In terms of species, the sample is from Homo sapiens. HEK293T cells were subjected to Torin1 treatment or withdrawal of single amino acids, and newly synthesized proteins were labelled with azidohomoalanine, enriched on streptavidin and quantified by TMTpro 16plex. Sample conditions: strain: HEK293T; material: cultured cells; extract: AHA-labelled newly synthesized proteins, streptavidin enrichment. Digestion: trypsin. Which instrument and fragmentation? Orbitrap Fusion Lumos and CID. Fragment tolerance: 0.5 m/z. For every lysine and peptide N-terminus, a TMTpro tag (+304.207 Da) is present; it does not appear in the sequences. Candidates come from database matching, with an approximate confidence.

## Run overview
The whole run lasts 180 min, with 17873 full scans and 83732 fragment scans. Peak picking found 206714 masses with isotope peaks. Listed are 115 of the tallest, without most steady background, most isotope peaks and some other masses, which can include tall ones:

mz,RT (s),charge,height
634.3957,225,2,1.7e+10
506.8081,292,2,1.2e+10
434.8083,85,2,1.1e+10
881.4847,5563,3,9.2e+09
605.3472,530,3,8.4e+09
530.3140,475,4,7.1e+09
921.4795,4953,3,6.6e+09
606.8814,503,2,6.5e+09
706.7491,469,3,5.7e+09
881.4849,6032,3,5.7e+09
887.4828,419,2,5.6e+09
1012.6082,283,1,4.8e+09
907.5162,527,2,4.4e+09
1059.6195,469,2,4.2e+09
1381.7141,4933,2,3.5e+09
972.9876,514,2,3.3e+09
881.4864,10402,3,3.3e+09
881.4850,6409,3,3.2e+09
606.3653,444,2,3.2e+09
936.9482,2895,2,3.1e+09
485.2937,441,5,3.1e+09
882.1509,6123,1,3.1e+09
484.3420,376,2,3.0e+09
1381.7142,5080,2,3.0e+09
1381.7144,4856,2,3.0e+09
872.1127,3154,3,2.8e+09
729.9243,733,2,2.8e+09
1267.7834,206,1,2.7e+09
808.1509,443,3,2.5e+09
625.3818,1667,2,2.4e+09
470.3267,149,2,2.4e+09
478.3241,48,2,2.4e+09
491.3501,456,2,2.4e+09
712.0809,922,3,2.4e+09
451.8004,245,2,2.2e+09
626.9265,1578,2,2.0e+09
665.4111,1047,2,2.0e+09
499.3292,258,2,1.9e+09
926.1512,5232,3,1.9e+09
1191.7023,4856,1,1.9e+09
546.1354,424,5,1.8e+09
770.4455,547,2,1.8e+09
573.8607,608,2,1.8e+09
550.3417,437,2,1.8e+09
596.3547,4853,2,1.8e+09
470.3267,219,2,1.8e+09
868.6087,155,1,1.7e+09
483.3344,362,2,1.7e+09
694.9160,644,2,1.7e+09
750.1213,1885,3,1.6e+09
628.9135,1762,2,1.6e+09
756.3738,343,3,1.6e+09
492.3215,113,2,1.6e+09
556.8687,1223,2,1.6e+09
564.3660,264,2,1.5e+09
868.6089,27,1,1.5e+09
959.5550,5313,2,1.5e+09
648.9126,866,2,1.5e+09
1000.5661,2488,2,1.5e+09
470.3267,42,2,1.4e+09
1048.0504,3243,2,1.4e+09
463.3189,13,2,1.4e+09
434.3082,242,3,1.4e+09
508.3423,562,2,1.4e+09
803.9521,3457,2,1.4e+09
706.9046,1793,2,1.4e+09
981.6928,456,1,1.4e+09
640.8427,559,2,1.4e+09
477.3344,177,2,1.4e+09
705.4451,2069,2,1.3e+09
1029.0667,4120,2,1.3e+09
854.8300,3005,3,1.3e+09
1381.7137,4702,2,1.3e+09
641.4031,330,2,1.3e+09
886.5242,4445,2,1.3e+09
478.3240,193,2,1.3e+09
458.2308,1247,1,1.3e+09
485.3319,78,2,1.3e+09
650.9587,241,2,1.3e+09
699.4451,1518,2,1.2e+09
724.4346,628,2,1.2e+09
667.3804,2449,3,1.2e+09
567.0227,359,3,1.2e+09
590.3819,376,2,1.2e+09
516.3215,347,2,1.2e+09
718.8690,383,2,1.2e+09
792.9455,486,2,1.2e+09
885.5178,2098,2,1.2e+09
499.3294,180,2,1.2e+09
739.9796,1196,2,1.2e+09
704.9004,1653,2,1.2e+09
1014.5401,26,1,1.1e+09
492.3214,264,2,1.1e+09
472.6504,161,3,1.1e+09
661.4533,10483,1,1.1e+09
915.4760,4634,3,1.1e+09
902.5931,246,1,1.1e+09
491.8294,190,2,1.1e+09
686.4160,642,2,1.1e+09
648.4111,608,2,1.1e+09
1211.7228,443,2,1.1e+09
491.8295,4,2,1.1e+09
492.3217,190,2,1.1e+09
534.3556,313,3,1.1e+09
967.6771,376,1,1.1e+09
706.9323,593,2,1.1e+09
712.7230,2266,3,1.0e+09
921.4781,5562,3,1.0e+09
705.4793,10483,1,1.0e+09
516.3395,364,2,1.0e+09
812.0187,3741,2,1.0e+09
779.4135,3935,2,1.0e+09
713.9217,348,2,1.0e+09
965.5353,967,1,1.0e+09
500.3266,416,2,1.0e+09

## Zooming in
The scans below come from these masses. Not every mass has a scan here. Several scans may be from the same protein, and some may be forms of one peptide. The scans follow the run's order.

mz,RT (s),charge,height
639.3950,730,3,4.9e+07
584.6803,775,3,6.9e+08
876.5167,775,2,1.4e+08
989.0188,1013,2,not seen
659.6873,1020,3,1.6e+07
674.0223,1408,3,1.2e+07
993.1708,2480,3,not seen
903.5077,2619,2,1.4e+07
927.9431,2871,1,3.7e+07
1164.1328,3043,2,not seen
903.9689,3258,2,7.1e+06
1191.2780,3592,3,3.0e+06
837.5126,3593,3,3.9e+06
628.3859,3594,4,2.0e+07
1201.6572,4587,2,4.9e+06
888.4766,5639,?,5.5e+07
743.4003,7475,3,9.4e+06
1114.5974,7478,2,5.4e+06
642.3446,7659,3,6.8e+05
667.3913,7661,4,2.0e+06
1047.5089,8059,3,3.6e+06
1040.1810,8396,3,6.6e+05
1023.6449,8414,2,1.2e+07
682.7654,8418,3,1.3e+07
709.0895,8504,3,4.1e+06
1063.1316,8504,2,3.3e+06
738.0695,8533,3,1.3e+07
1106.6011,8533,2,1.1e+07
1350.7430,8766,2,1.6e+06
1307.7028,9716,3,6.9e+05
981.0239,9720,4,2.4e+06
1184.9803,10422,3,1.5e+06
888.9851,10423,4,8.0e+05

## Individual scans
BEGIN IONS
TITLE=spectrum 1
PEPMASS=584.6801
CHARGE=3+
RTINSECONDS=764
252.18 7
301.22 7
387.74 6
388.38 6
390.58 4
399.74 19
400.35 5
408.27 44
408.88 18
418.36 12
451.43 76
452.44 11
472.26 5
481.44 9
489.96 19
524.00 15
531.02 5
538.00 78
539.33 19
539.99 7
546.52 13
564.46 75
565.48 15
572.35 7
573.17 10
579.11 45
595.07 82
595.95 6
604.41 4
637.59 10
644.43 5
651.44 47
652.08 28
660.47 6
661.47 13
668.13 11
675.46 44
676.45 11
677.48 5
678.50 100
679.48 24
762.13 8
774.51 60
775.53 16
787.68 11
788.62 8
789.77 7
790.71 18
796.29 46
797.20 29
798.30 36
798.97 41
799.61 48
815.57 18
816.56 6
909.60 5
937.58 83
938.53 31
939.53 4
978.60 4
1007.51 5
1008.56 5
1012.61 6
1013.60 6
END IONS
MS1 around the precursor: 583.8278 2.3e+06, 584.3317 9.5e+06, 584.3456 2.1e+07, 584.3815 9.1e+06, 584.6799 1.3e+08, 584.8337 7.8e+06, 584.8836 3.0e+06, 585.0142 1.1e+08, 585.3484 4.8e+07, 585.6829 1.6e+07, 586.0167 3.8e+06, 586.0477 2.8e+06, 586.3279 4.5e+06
Interpreted peaks: 678.50 y(3), 937.58 b(6), 595.07 b(8)^2, 538.00 b(7)^2, 451.43 y(1), 564.46 y(2), 774.51 b(5), 651.44 b(9)^2, 579.11 p-H2O^3, 408.27 y(4)^2, 675.46 b(4), 938.53 b(6) 13C, 679.48 y(3) 13C, 489.96 y(5)^2, 539.33 y(6)^2, 815.57 y(4), 775.53 b(5) 13C, 565.48 y(2) 13C, 546.52 b(3) or y(2)-H2O, 661.47 y(3)-NH3, 418.36 b(1), 676.45 b(4) 13C, 452.44 y(1) 13C, 668.13 y(9)^2, 660.47 y(3)-H2O, 816.56 y(4) 13C, 387.74 b(5)^2, 978.60 y(5)
Rank 1: IGAEVYHNLK
Confidence: 99%
From: Alpha-enolase (ENO1, P06733)

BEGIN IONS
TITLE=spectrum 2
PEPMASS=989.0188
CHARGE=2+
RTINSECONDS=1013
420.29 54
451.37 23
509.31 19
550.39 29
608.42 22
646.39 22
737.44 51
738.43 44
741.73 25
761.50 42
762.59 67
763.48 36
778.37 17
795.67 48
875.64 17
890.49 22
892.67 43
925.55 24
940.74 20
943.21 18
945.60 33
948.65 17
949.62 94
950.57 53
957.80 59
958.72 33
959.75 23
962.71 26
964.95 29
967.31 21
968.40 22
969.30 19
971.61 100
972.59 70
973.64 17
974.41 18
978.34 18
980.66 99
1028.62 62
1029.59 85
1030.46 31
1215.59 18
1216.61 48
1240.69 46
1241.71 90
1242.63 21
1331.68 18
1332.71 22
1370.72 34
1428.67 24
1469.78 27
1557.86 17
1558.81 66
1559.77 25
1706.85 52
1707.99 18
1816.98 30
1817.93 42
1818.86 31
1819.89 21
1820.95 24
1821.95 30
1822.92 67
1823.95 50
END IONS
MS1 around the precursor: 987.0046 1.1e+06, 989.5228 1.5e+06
Interpreted peaks: 949.62 b(6), 1028.62 y(9), 950.57 b(6) 13C, 737.44 b(4), 1240.69 y(11), 608.42 b(3), 509.31 b(2)
Rank 1: GFVEPDHYVVVGAQR
Confidence: 50%
Close rivals: DPEPEDEVPDVK (10%)
From: Transferrin receptor protein 1 (TFRC, P02786), if the peptide is right

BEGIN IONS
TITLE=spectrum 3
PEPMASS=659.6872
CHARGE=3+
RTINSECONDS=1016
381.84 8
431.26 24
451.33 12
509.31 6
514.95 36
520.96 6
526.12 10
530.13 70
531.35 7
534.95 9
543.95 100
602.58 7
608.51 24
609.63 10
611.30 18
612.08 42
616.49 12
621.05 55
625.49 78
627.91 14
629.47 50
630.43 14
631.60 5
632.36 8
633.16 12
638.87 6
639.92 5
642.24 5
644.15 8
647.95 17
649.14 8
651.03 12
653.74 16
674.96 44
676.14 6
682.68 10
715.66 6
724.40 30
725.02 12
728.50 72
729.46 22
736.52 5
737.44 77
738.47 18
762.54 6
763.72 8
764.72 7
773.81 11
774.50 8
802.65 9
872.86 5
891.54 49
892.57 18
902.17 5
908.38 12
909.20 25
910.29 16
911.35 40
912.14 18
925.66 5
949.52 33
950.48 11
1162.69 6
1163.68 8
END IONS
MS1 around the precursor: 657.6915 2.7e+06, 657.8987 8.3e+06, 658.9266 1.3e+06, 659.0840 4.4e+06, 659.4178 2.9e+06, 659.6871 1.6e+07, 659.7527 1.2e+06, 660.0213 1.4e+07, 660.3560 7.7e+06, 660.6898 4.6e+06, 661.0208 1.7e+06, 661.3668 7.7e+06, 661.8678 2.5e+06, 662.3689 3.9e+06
Interpreted peaks: 543.95 b(7)^2, 625.49 b(8)^2, 737.44 b(4), 728.50 y(7), 621.05 y(11)^2, 629.47 y(6), 891.54 y(8), 674.96 b(9)^2, 514.95 y(9)^2, 949.52 b(6), 724.40 b(10)^2, 608.51 b(3), 431.26 y(4), 729.46 y(7) 13C, 738.47 b(4) 13C, 892.57 y(8) 13C, 653.74 p-H2O^3, 630.43 y(6) 13C, 616.49 b(8)-H2O^2, 950.48 b(6) 13C, 773.81 b(11)^2, 609.63 b(3) 13C, 802.65 b(12)^2, 534.95 b(7)-H2O^2, 509.31 b(2), 902.17 b(14)^2
Rank 1: GFVEPDHYVVVGAQR
Confidence: 99%
From: Transferrin receptor protein 1 (TFRC, P02786)

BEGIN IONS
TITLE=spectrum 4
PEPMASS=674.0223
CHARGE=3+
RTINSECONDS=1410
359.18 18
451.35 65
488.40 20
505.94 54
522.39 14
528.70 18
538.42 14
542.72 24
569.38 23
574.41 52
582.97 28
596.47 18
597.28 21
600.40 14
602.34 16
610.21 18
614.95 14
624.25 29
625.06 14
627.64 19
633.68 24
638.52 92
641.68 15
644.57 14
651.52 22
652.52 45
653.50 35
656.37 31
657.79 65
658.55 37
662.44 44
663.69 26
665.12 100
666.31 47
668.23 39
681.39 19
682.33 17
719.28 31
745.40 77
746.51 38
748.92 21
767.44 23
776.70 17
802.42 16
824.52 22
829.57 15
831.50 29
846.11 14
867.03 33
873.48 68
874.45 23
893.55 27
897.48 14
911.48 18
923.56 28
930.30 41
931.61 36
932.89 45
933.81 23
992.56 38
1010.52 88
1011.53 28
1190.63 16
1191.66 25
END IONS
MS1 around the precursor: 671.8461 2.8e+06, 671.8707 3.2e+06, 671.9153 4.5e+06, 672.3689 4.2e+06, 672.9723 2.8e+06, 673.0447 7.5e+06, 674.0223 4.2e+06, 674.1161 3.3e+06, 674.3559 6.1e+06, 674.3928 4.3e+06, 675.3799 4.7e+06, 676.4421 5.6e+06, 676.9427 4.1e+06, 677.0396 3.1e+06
Interpreted peaks: 638.52 b(9)^2, 1010.52 y(8) or b(7), 745.40 y(6), 873.48 y(7), 505.94 y(8)^2 or b(7)^2, 574.41 b(8)^2, 746.51 y(6) 13C, 867.03 b(13)^2, 831.50 b(12)^2, 923.56 b(14)^2, 893.55 b(6)-H2O, 874.45 y(7) 13C, 767.44 b(4), 569.38 a(2), 824.52 b(5), 597.28 b(2), 488.40 y(4), 627.64 y(11)^2, 911.48 b(6), 359.18 y(3)
Rank 1: YEAVGSVHQAWEAIR
Confidence: 99%
From: Methylthioribose-1-phosphate isomerase (MRI1, Q9BV20)

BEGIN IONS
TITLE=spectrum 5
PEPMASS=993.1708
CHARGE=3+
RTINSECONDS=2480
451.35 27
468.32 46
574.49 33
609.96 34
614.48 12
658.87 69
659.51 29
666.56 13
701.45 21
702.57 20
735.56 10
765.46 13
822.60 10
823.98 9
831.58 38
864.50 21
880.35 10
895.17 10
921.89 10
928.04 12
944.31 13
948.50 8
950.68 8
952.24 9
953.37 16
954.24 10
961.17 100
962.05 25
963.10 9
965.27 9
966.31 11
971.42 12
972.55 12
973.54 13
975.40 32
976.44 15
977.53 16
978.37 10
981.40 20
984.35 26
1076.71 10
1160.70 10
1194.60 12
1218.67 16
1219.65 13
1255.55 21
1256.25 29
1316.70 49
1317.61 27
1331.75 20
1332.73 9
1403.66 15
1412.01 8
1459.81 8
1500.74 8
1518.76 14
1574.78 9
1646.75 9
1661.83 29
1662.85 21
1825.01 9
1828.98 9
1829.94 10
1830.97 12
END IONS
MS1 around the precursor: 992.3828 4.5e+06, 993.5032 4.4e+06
Interpreted peaks: 658.87 y(8)^2, 1316.70 y(8), 468.32 b(1), 831.58 b(13)^2, 609.96 b(9)^2, 574.49 b(8)^2, 1661.83 b(13), 1317.61 y(8) 13C, 451.35 y(1), 1662.85 b(13) 13C, 864.50 y(4), 701.45 y(3), 1331.75 b(10), 1218.67 b(9), 1403.66 y(9), 1518.76 y(10), 1219.65 y(7), 666.56 b(10)^2, 614.48 y(2), 880.35 y(12)^2 or b(14)^2, 822.60 b(13)-H2O^2, 1076.71 b(7), 823.98 y(11)^2, 1646.75 y(11), 1574.78 b(12), 1332.73 b(10) 13C, 1459.81 b(11), 948.50 b(6), 1500.74 y(10)-H2O
Rank 1: YPPSQAQAALQDSPPEEYSYK
Confidence: 99%
From: Choline/ethanolamine transporter FLVCR1 (FLVCR1, Q9Y5Y0)

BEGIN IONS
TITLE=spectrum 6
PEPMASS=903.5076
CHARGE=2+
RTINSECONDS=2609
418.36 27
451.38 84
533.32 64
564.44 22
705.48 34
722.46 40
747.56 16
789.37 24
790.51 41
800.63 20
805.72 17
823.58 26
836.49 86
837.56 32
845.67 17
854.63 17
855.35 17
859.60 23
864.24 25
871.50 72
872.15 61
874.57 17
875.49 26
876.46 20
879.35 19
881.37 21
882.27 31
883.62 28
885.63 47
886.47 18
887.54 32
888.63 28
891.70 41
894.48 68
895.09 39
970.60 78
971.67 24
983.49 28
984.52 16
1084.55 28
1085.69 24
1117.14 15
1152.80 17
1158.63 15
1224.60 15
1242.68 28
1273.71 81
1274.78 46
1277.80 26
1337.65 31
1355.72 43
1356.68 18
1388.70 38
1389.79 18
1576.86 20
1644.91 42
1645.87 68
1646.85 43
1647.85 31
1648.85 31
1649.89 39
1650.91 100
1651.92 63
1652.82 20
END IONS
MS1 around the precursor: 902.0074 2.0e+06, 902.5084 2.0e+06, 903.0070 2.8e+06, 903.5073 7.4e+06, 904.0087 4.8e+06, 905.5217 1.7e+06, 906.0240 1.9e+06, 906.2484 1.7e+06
Interpreted peaks: 836.49 b(5), 451.38 y(1), 1273.71 y(9), 970.60 y(6), 894.48 p-H2O^2, 533.32 b(2), 1274.78 y(9) 13C, 1355.72 b(10), 722.46 y(4), 1388.70 y(10), 705.48 y(4)-NH3, 837.56 b(5) 13C, 1337.65 b(10)-H2O, 1242.68 b(9), 983.49 b(6), 1084.55 b(7), 418.36 b(1), 823.58 y(5), 971.67 y(6) 13C, 564.44 y(2), 1356.68 b(10) 13C, 1389.79 y(10) 13C, 984.52 b(6) 13C, 1224.60 b(9)-H2O
Rank 1: LDSTDFTGTIK
Confidence: 99%
From: Transferrin receptor protein 1 (TFRC, P02786)

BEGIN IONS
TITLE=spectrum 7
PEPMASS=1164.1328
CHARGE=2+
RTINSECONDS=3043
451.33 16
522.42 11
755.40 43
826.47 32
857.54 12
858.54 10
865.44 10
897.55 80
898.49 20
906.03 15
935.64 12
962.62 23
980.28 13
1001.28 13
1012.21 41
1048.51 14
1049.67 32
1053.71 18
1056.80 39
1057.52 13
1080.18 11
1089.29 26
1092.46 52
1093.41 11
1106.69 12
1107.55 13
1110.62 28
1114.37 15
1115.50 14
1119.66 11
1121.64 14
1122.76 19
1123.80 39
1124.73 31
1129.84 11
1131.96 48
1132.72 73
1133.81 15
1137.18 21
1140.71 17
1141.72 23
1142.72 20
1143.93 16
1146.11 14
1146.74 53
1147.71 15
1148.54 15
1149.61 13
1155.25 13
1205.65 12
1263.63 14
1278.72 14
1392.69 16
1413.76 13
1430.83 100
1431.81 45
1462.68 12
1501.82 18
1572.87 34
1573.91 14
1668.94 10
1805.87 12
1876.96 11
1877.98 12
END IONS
Interpreted peaks: 1430.83 y(10), 897.55 b(6), 1431.81 y(10) 13C, 755.40 b(4), 1572.87 y(12), 826.47 b(5), 1049.67 y(6), 898.49 b(6) 13C, 1501.82 y(11), 451.33 y(1), 1392.69 b(11), 1573.91 y(12) 13C, 1278.72 b(10), 1155.25 p-H2O^2, 1205.65 y(8), 935.64 y(5), 1805.87 b(14), 1877.98 b(15) 13C, 1876.96 b(15), 522.42 y(2)
Rank 1: TAYDAAPQGVNNWLAK
Confidence: 99%
From: NIF3-like protein 1 (NIF3L1, Q9GZT8)

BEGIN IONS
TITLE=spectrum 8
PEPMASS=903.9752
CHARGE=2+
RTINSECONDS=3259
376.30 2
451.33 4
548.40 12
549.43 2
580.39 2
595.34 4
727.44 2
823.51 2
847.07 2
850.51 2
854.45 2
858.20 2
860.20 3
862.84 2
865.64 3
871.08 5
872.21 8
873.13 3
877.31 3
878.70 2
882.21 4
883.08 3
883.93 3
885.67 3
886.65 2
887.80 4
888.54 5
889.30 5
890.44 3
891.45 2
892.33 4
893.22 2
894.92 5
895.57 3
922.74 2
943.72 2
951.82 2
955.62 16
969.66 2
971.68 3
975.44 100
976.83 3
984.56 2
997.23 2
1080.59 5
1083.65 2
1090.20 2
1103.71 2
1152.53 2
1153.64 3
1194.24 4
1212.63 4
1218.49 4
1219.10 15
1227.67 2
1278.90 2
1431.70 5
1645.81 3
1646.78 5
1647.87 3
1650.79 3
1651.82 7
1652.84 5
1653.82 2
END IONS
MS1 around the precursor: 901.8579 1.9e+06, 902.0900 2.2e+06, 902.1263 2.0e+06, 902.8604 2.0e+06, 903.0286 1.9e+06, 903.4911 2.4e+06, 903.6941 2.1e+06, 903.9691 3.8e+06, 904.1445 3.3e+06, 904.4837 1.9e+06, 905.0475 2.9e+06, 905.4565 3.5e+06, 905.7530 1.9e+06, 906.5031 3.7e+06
Interpreted peaks: 1431.70 y(13), 1080.59 y(10), 595.34 y(5), 1212.63 b(9), 885.67 b(6), 1227.67 y(11), 984.56 b(7), 580.39 b(3), 823.51 y(7), 376.30 b(1), 1083.65 b(8), 727.44 b(4)
Rank 1: AGFFGTVVEYGAER
Confidence: 90%
From: DnaJ homolog subfamily C member 11 (DNAJC11, Q9NVH1)

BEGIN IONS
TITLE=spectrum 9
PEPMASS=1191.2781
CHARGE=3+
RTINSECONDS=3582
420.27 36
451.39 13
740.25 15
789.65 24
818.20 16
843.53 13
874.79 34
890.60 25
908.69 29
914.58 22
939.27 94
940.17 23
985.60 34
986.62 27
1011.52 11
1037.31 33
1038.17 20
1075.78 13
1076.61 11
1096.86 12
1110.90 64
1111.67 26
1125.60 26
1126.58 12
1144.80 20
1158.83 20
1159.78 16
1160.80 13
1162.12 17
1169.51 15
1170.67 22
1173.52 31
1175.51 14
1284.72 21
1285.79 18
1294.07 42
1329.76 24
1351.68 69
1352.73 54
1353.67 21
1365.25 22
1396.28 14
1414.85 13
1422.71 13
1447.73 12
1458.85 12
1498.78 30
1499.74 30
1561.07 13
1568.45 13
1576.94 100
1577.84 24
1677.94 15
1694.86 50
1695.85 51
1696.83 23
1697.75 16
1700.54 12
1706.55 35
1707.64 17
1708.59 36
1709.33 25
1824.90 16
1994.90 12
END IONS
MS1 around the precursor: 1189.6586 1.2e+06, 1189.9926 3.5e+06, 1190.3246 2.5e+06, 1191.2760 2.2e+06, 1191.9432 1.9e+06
Interpreted peaks: 1576.94 y(27)^2, 939.27 b(16)^2, 1110.90 b(19)^2, 1695.85 y(12), 1294.07 y(21)^2, 420.27 b(1), 874.79 b(15)^2, 985.60 b(7), 1037.31 b(18)^2, 1499.74 y(10), 986.62 b(7) 13C, 789.65 b(13)^2, 1329.76 y(22)^2, 1696.83 y(12) 13C, 914.58 b(6), 1365.25 y(23)^2, 1284.72 b(10), 1144.80 y(18)^2, 1285.79 b(10) 13C, 1824.90 y(13), 818.20 b(14)^2, 1677.94 y(12)-H2O, 740.25 b(12)^2, 1396.28 b(24)^2, 451.39 y(1), 843.53 b(5), 1414.85 y(24)^2, 1994.90 y(15), 1126.58 y(7), 1011.52 y(6)
Rank 1: DPVQVAAPSDHGVGIEPVFPEN(deam)TENSEK
Confidence: 50%
From: Tripeptidyl-peptidase 2 (TPP2, P29144), if the peptide is right

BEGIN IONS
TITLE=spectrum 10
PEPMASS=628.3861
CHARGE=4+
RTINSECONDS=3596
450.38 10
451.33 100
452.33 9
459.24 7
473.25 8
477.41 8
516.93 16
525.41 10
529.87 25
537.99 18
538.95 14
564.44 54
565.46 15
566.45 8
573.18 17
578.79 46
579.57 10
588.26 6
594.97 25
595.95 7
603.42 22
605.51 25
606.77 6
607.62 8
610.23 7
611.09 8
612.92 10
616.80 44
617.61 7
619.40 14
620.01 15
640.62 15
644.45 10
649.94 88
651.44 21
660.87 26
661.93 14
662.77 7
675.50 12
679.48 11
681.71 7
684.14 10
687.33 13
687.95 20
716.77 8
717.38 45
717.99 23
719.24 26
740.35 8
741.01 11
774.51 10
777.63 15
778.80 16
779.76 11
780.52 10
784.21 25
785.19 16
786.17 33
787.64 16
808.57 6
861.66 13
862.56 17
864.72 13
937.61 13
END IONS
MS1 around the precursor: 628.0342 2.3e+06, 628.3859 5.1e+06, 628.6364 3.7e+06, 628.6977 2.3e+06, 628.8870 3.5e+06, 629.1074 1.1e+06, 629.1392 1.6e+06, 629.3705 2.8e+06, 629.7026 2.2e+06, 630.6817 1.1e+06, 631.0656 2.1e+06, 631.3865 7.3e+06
Against scan 1, the neutral mass is about 758.50 Da heavier. Shared peaks include scan 1's b(4), b(5), b(6), b(7)^2, b(8)^2, b(9)^2, y(1) and y(2). Moved by the same mass, divided by the ion's charge: scan 1's y(4)^2 to 787.64 (y(8)^2 here).
Interpreted peaks: 451.33 y(1), 649.94 b(12)^3, 564.44 y(2), 578.79 b(10)^3, 616.80 b(11)^3, 719.24 y(7)^2, 594.97 b(8)^2, 651.44 b(9)^2, 537.99 b(7)^2, 787.64 y(8)^2, 565.46 y(2) 13C, 777.63 y(4), 937.61 b(6), 675.50 b(4), 774.51 b(5), 452.33 y(1) 13C
Rank 1: IGAEVYHNLKNVIK
Confidence: 99%
From: Alpha-enolase (ENO1, P06733)

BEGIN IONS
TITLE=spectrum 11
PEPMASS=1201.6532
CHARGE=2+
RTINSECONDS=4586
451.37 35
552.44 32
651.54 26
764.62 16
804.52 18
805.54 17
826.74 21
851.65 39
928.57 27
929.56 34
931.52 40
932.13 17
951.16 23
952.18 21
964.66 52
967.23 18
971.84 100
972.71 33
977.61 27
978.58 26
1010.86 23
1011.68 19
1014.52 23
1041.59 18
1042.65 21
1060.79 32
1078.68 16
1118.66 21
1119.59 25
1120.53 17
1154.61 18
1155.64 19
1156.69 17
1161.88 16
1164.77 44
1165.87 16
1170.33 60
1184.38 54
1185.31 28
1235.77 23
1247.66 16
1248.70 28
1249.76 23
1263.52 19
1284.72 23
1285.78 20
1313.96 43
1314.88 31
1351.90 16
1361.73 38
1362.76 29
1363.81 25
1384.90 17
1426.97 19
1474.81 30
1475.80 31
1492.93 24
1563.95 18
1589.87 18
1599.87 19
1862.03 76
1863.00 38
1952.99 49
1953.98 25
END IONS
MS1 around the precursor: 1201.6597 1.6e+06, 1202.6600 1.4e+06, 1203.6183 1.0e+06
Interpreted peaks: 1361.73 b(9), 451.37 y(1), 1475.80 b(10) 13C, 1474.81 b(10), 1362.76 b(9) 13C, 1248.70 b(8), 928.57 y(5), 1119.59 b(7), 1492.93 y(10)-H2O, 1249.76 b(8) 13C, 1041.59 y(6), 1154.61 y(7), 1120.53 b(7) 13C
Rank 1: EELQ(deam)SQVELLNSFEK
Confidence: 20%
Close rivals: EELQSQ(deam)VELLNSFEK (20%)
From: Tripeptidyl-peptidase 2 (TPP2, P29144), if the peptide is right

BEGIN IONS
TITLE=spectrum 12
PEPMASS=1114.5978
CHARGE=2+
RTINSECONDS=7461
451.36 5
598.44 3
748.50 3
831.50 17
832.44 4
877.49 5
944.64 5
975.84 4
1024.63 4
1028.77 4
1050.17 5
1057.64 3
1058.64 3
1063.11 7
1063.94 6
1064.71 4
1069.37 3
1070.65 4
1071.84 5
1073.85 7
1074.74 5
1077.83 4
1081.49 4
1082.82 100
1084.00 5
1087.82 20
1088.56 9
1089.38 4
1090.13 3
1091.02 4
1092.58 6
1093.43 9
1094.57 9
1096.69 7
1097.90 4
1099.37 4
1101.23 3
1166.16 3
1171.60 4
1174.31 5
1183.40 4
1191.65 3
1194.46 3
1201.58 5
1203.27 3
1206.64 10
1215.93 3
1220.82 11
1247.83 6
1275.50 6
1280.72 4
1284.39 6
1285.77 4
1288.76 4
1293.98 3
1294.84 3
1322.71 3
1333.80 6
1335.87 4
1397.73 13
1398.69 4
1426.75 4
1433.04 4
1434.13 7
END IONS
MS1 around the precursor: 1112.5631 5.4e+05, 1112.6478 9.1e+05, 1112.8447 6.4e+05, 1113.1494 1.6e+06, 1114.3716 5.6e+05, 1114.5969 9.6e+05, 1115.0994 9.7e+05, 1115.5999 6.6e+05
Interpreted peaks: 831.50 y(8), 1397.73 b(9), 877.49 b(5), 944.64 y(9), 1398.69 b(9) 13C, 832.44 y(8) 13C, 1171.60 b(7), 1024.63 b(6), 1057.64 y(10), 748.50 b(4)
Rank 1: LAMQEFM(ox)ILPVGAANFR
Confidence: 90%
From: Alpha-enolase (ENO1, P06733)

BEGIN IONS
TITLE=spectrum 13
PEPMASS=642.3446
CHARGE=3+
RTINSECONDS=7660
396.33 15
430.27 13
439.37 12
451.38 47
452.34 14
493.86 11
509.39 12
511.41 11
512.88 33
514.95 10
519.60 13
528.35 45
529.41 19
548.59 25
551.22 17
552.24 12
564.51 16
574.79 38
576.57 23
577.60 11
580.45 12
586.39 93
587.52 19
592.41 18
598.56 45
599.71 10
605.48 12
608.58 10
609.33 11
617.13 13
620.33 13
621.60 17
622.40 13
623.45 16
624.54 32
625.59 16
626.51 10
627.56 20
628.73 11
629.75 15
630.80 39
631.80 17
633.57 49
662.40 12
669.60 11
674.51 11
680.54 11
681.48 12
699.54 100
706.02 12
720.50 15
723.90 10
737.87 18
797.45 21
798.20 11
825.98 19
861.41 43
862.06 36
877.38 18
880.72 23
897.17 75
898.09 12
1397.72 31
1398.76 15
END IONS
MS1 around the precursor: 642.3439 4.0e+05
Against scan 12, this peptide measures about 303.17 Da lighter. The peaks in common include scan 12's b(5) and b(9). Moved by the same mass: that scan's y(8) to 528.35 (y(6) here).
Interpreted peaks: 699.54 b(9)^2, 586.39 b(7)^2, 897.17 b(14)^2, 528.35 y(6), 861.41 b(13)^2, 512.88 b(6)^2, 1397.72 b(9), 797.45 b(11)^2, 825.98 b(12)^2, 529.41 y(6) 13C, 877.38 b(5), 592.41 a(3), 1398.76 b(9) 13C, 620.33 b(3)
Rank 1: LAMQEFM(ox)ILPVGAAN
Confidence: 60%
From: Alpha-enolase (ENO1, P06733), if the peptide is right

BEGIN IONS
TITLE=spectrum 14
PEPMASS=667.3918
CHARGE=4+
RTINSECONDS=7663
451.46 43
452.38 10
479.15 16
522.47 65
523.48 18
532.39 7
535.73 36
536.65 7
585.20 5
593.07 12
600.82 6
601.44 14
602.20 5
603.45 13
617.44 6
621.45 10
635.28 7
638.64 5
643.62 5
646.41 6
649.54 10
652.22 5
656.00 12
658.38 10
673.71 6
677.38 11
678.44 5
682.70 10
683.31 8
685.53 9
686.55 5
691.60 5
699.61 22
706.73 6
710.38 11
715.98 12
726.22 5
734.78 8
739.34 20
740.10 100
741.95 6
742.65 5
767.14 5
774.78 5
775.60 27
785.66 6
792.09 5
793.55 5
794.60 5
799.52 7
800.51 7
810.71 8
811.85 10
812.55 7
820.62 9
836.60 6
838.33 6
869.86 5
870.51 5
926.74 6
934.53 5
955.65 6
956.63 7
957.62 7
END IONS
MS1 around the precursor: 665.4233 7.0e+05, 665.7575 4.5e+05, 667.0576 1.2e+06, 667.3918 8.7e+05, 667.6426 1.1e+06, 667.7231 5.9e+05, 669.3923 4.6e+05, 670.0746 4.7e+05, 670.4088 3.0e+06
Interpreted peaks: 522.47 y(2), 451.46 y(1), 523.48 y(2) 13C, 603.45 y(3)-H2O, 715.98 b(17)^3, 593.07 b(8)^2, 677.38 b(4), 452.38 y(1) 13C, 621.45 y(3), 820.62 b(12)^2, 810.71 y(12)^2, 678.44 b(4) 13C, 934.53 b(6)
Rank 1: GLSDEQIHTILQVLGHVAK
Confidence: 99%
From: E3 ubiquitin-protein ligase RNF25 (RNF25, Q96BH1)

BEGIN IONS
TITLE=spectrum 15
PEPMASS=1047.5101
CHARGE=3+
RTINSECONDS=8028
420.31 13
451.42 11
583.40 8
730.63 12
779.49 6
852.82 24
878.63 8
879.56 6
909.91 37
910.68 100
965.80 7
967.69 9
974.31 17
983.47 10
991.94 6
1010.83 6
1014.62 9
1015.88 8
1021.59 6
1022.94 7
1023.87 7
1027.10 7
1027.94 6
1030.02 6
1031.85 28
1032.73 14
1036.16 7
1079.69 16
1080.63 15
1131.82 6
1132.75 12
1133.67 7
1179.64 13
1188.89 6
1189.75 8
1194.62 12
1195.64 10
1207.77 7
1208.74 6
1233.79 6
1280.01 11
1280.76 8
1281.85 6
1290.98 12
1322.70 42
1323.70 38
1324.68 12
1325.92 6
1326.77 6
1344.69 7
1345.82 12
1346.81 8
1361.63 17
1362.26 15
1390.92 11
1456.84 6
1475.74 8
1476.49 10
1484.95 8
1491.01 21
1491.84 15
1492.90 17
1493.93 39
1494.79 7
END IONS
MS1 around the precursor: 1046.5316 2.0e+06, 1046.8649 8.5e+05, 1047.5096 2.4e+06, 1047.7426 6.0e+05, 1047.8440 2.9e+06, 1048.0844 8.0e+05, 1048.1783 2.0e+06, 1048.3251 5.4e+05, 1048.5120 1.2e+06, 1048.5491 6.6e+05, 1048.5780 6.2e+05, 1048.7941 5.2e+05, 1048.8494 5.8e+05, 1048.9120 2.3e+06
Interpreted peaks: 1322.70 b(9), 1323.70 b(9) 13C, 909.91 y(12)^2, 1031.85 b(15)^2 or y(14)^2, 1361.63 y(20)^2, 974.31 b(14)^2, 1079.69 y(6), 420.31 b(1), 1179.64 b(18)-H2O^2 or a(8), 1194.62 y(7), 1345.82 b(20)^2, 730.63 y(9)^2, 451.42 y(1), 1280.01 y(19)^2, 1195.64 y(7) 13C, 967.69 y(13)^2, 878.63 b(5), 583.40 b(2), 1189.75 b(8)-H2O, 1207.77 b(8), 779.49 b(4), 1208.74 b(8) 13C, 879.56 b(5) 13C
Rank 1: DYPVVSIEDPFDQDDWGAWQK with a sodium ion in place of a proton (+21.982 Da); the site is not settled
Confidence: 90%
From: Alpha-enolase (ENO1, P06733)

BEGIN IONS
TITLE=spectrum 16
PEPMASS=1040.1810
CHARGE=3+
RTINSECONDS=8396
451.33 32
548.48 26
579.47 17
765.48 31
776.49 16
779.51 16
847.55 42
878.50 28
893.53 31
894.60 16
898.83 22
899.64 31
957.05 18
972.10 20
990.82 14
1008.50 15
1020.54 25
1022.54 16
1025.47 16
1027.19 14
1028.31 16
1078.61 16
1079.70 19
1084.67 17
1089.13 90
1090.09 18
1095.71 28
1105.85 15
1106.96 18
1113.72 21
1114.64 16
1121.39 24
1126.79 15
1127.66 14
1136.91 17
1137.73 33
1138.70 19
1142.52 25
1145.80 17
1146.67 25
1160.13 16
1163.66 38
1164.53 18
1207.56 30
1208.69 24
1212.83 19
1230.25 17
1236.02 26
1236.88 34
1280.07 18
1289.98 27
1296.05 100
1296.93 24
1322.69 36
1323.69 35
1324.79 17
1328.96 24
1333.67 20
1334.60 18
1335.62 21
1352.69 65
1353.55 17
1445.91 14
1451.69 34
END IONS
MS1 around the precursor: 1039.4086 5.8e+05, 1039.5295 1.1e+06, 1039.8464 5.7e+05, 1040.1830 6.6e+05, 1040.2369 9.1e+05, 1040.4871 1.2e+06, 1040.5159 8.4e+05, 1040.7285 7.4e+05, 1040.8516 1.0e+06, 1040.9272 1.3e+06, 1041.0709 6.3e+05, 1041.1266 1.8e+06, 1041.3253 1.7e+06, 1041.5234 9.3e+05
Against scan 15, this peptide measures about 21.99 Da lighter. Shared peaks include that scan's b(4), b(5), b(8), b(9), y(1) and y(6). Moved by the same mass, divided by the ion's charge: scan 15's y(12)^2 to 898.83.
Interpreted peaks: 1322.69 b(9), 1323.69 b(9) 13C, 451.33 y(1), 765.48 y(3), 893.53 y(5), 1207.56 b(8), 878.50 b(5), 1020.54 b(15)^2, 1142.52 b(17)^2, 1208.69 b(8) 13C, 898.83 y(12)^2, 1113.72 b(16)^2, 1079.70 y(6), 579.47 y(2), 1078.61 b(7), 779.51 b(4), 894.60 y(5) 13C
Rank 1: DYPVVSIEDPFDQDDWGAWQK
Confidence: 99%
From: Alpha-enolase (ENO1, P06733)

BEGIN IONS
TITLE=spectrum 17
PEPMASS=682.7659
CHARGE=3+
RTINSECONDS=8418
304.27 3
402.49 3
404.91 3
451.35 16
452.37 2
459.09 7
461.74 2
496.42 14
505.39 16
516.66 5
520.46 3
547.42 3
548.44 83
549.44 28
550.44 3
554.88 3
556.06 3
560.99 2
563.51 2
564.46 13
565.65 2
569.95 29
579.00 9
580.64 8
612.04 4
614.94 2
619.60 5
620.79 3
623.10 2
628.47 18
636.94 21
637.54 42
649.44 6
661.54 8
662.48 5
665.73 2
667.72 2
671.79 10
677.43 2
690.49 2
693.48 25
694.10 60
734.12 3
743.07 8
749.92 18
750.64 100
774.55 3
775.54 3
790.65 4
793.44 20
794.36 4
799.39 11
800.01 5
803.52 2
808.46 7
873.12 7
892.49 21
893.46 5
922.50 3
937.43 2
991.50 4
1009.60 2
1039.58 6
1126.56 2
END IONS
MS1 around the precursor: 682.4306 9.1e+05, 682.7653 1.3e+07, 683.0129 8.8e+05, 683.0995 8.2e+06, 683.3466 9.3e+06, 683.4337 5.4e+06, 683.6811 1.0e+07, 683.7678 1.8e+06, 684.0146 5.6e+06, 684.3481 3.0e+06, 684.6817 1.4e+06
Interpreted peaks: 548.44 y(2), 549.44 y(2) 13C, 693.48 b(10)^2, 636.94 b(9)^2, 749.92 b(11)^2, 451.35 y(1), 799.39 y(11)^2, 661.54 y(3), 743.07 y(10)^2, 459.09 b(6)^2, 662.48 y(3) 13C, 774.55 y(4), 452.37 y(1) 13C, 803.52 b(5), 690.49 b(4)
Rank 1: GSLQILDQLLLPK
Confidence: 99%
From: Methylthioribose-1-phosphate isomerase (MRI1, Q9BV20)

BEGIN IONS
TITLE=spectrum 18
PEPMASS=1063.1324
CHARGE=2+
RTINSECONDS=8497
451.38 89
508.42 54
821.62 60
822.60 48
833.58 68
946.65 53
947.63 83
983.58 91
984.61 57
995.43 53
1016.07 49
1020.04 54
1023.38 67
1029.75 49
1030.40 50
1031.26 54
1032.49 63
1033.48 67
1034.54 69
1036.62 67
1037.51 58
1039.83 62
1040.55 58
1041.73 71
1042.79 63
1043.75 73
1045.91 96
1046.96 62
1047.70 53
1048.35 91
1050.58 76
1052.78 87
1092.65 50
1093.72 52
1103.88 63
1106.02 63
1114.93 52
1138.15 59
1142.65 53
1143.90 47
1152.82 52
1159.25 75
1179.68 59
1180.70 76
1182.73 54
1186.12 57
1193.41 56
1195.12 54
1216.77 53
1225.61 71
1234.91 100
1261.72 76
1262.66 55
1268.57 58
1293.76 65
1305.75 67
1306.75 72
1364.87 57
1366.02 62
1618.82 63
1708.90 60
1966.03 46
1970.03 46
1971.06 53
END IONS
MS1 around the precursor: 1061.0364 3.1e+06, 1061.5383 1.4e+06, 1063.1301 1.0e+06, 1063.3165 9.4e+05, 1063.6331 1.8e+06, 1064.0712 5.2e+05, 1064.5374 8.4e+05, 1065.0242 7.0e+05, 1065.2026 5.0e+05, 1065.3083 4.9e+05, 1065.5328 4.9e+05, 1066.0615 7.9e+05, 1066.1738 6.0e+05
Interpreted peaks: 451.38 y(1), 833.58 b(5), 1033.48 b(7), 821.62 y(5), 1179.68 y(9), 508.42 y(2), 946.65 b(6), 1092.65 y(8)
Rank 1: LGQMVLSGVDTVLGK
Confidence: 90%
From: Perilipin-3 (PLIN3, O60664)

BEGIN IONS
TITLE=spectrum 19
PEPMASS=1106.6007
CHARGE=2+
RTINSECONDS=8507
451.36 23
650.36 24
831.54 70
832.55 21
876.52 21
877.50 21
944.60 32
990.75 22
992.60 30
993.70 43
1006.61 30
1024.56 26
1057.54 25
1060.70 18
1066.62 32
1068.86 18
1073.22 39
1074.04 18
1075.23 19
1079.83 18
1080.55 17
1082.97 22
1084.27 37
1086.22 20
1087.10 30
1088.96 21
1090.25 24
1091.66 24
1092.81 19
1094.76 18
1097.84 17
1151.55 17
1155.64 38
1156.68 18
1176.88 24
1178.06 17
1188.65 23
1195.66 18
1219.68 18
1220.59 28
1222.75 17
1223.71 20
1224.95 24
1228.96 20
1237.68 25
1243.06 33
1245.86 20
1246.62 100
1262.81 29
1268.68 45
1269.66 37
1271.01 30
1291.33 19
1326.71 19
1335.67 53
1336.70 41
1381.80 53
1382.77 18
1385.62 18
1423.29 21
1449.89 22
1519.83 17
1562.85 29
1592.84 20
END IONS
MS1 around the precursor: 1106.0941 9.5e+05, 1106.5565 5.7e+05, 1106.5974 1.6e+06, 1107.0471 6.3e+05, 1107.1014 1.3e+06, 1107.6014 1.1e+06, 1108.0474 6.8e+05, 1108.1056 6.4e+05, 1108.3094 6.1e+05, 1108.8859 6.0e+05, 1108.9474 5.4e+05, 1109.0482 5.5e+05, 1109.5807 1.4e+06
Compared with scan 12, the neutral mass is about 15.99 Da lighter. The peaks in common include scan 12's b(5), b(6), y(8), y(9) and y(10). Moved by the same mass: scan 12's b(7) to 1155.64, b(9) to 1381.80.
Interpreted peaks: 831.54 y(8), 1381.80 b(9), 1335.67 y(12), 1268.68 b(8), 1336.70 y(12) 13C, 1155.64 b(7), 1269.66 b(8) 13C, 944.60 y(9), 1006.61 b(6)-H2O, 1024.56 b(6), 1057.54 y(10), 1188.65 y(11), 832.55 y(8) 13C, 877.50 b(5), 1592.84 y(14), 1382.77 b(9) 13C, 1156.68 b(7) 13C, 1097.84 p-H2O^2
Rank 1: LAMQEFMILPVGAANFR
Confidence: 90%
From: Alpha-enolase (ENO1, P06733)

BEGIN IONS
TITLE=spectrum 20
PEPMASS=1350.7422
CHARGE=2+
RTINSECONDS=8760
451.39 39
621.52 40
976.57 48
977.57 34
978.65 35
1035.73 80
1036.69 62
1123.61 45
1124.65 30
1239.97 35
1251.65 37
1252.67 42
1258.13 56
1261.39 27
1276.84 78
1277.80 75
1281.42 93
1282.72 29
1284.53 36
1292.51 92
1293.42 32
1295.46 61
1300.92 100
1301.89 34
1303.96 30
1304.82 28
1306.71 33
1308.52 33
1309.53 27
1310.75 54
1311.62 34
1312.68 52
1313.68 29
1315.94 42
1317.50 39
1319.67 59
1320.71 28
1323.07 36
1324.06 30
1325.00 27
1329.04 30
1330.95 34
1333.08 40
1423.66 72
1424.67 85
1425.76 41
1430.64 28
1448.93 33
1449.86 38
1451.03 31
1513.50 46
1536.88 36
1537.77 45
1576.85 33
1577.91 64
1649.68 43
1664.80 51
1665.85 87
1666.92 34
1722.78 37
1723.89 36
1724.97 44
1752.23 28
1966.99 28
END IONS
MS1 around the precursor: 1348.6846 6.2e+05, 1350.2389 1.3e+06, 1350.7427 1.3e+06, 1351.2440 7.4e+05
Interpreted peaks: 1035.73 y(7), 1276.84 y(9), 1277.80 y(9) 13C, 1423.66 b(11), 1036.69 y(7) 13C, 1664.80 b(13), 976.57 b(6), 1123.61 b(7), 621.52 y(3), 451.39 y(1), 1251.65 b(9), 1536.88 b(12), 978.65 y(6), 977.57 b(6) 13C, 1576.85 y(13), 1448.93 y(11), 1124.65 b(7) 13C
Rank 1: GWGELEFGAGDLQGPLFGLK picked at isotope +1
Confidence: 90%
Close rivals: GWGELEFGAGDLQ(deam)GPLFGLK (10%)
From: DnaJ homolog subfamily C member 11 (DNAJC11, Q9NVH1)

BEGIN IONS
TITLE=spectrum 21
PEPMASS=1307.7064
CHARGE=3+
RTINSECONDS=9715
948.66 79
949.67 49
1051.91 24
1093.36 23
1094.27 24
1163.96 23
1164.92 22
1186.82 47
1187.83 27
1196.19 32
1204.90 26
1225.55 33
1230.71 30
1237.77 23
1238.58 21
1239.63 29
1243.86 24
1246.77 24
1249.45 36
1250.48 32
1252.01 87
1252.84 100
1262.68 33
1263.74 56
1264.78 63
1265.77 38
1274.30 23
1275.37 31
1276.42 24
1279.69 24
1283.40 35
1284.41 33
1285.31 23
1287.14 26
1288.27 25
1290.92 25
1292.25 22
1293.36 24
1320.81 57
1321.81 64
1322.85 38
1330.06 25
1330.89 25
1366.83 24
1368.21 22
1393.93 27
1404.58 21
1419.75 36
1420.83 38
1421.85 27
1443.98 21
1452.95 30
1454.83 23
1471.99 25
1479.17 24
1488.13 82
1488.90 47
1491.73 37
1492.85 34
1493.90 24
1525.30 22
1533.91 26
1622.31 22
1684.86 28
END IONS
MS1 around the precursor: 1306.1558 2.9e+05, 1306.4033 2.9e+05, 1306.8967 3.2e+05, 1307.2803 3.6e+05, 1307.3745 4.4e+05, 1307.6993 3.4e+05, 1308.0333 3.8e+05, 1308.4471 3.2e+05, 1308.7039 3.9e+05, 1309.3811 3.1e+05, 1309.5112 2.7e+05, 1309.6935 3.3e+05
Interpreted peaks: 1252.01 b(19)^2, 948.66 y(6), 1320.81 y(10), 1263.74 y(9), 949.67 y(6) 13C, 1420.83 y(11) 13C, 1491.73 b(10), 1419.75 y(11), 1492.85 b(10) 13C, 1292.25 b(20)-H2O^2
Rank 1: EALDHMVEYVAQNTPVTWLVGPFAPGITEK
Confidence: 60%
From: Perilipin-3 (PLIN3, O60664), if the peptide is right

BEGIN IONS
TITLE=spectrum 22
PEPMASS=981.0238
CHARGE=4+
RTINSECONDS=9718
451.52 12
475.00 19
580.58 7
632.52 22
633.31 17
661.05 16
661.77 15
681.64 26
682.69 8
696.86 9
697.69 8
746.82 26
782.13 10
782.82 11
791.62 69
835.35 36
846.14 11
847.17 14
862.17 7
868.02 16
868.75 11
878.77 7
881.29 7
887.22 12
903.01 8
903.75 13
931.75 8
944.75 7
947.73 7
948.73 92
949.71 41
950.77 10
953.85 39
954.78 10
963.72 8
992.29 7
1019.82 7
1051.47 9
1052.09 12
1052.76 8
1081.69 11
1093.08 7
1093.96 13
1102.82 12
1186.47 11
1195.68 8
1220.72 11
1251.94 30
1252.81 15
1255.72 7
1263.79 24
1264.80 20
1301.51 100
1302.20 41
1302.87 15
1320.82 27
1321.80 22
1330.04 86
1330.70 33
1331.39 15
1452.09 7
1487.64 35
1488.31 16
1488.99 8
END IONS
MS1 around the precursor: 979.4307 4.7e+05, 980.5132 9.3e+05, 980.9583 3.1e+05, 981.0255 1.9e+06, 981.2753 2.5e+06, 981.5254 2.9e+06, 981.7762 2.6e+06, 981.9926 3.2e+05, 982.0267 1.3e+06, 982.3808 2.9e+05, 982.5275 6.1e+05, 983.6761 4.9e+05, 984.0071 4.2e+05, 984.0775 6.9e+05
Interpreted peaks: 1301.51 b(20)^2, 948.73 y(6), 1330.04 b(21)^2, 949.71 y(6) 13C, 953.85 b(14)^2, 1487.64 b(24)^2, 1251.94 b(19)^2, 1320.82 y(10), 681.64 y(3), 746.82 b(10)^2, 1263.79 y(9), 1321.80 y(10) 13C, 632.52 y(9)^2, 1264.80 y(9) 13C, 475.00 y(6)^2, 661.05 y(10)^2, 1302.87 y(10)-H2O, 451.52 y(1), 846.14 b(12)^2, 1186.47 b(18)-H2O^2, 782.13 b(11)^2, 696.86 b(9)^2, 682.69 y(3) 13C, 903.01 b(13)^2, 1093.08 b(17)-H2O^2, 1019.82 y(7), 580.58 y(2)
Rank 1: EALDHMVEYVAQNTPVTWLVGPFAPGITEK
Confidence: 99%
From: Perilipin-3 (PLIN3, O60664)

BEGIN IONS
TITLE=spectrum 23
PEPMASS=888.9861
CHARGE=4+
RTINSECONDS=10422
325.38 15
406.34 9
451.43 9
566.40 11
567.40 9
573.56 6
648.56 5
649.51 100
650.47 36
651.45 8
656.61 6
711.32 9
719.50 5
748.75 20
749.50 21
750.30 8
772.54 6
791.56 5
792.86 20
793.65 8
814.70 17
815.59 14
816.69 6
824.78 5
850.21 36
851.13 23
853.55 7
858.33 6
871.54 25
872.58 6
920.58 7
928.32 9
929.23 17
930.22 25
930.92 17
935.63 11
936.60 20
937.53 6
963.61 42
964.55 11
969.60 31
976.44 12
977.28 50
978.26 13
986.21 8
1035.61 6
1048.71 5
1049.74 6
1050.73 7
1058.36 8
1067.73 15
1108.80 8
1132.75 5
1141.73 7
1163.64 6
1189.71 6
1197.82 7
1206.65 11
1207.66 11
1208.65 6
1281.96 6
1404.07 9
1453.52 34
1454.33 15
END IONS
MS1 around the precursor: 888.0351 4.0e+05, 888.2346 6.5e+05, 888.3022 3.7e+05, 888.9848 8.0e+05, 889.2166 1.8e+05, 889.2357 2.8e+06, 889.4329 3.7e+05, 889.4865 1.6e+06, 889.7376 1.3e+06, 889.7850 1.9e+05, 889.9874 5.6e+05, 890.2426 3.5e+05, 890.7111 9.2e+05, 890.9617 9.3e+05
Interpreted peaks: 649.51 y(3), 963.61 b(6) or y(15)^2, 650.47 y(3) 13C, 850.21 b(13)^2, 748.75 y(4), 792.86 y(11)^2, 929.23 b(15)^2, 814.70 b(12)^2, 325.38 y(3)^2, 935.63 a(6), 928.32 y(14)^2, 451.43 y(1), 406.34 b(1), 1050.73 b(7), 1163.64 b(8), 719.50 b(4), 1048.71 y(17)-H2O^2
Rank 1: TPDTPFSLFEGMAGTIYFLADLLVPTK
Confidence: 90%
From: Glutathione S-transferase LANCL1 (LANCL1, O43813)

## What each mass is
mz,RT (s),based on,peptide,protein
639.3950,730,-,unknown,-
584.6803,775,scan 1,IGAEVYHNLK,ENO1
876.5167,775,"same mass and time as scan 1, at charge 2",IGAEVYHNLK,ENO1
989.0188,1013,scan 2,GFVEPDHYVVVGAQR (uncertain),"TFRC, if the peptide is right"
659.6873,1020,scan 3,GFVEPDHYVVVGAQR,TFRC
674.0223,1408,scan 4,YEAVGSVHQAWEAIR,MRI1
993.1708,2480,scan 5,YPPSQAQAALQDSPPEEYSYK,FLVCR1
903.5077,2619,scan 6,LDSTDFTGTIK,TFRC
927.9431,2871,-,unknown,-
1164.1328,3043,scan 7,TAYDAAPQGVNNWLAK,NIF3L1
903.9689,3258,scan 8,AGFFGTVVEYGAER,DNAJC11
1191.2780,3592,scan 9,DPVQVAAPSDHGVGIEPVFPEN(deam)TENSEK (uncertain),"TPP2, if the peptide is right"
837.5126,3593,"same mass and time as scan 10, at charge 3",IGAEVYHNLKNVIK,ENO1
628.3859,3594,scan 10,IGAEVYHNLKNVIK,ENO1
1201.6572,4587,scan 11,EELQ(deam)SQVELLNSFEK (only a guess),"TPP2, if the peptide is right"
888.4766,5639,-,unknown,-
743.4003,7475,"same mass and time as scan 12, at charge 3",LAMQEFM(ox)ILPVGAANFR,ENO1
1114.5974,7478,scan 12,LAMQEFM(ox)ILPVGAANFR,ENO1
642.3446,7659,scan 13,LAMQEFM(ox)ILPVGAAN (uncertain),"ENO1, if the peptide is right"
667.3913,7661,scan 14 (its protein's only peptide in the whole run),GLSDEQIHTILQVLGHVAK,RNF25 (rests on one peptide)
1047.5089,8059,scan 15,DYPVVSIEDPFDQDDWGAWQK + a sodium ion in place of a proton (+21.982 Da) (site open),ENO1
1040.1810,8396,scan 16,DYPVVSIEDPFDQDDWGAWQK,ENO1
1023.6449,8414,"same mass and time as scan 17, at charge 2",GSLQILDQLLLPK,MRI1
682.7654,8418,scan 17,GSLQILDQLLLPK,MRI1
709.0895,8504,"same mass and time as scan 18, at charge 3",LGQMVLSGVDTVLGK,PLIN3
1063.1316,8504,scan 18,LGQMVLSGVDTVLGK,PLIN3
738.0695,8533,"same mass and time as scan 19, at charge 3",LAMQEFMILPVGAANFR,ENO1
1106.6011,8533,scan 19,LAMQEFMILPVGAANFR,ENO1
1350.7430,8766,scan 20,GWGELEFGAGDLQGPLFGLK picked at isotope +1,DNAJC11
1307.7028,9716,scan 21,EALDHMVEYVAQNTPVTWLVGPFAPGITEK (uncertain),"PLIN3, if the peptide is right"
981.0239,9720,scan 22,EALDHMVEYVAQNTPVTWLVGPFAPGITEK,PLIN3
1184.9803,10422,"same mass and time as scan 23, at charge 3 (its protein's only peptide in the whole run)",TPDTPFSLFEGMAGTIYFLADLLVPTK,LANCL1 (rests on one peptide)
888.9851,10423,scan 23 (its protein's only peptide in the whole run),TPDTPFSLFEGMAGTIYFLADLLVPTK,LANCL1 (rests on one peptide)

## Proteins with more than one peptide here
- Scans 1, 10, 12, 15, 16 and 19: 4 peptides of Alpha-enolase (ENO1, P06733). These scans cover residues 163-179, 184-197 and 286-306 of its 434 residues. Scan 13 may belong here too.
- Scans 3 and 6: 2 peptides of Transferrin receptor protein 1 (TFRC, P02786). These scans cover residues 135-145 and 395-409 of its 760 residues. Scan 2 may belong here too.
- Scans 4 and 17: 2 peptides of Methylthioribose-1-phosphate isomerase (MRI1, Q9BV20). These scans cover residues 11-23 and 27-41 of its 369 residues.
- Scans 8 and 20: 2 peptides of DnaJ homolog subfamily C member 11 (DNAJC11, Q9NVH1). These scans cover residues 207-226 and 328-341 of its 559 residues.
- Scans 18 and 22: 2 peptides of Perilipin-3 (PLIN3, O60664). These scans cover residues 181-195 and 399-428 of its 434 residues. Scan 21 may belong here too.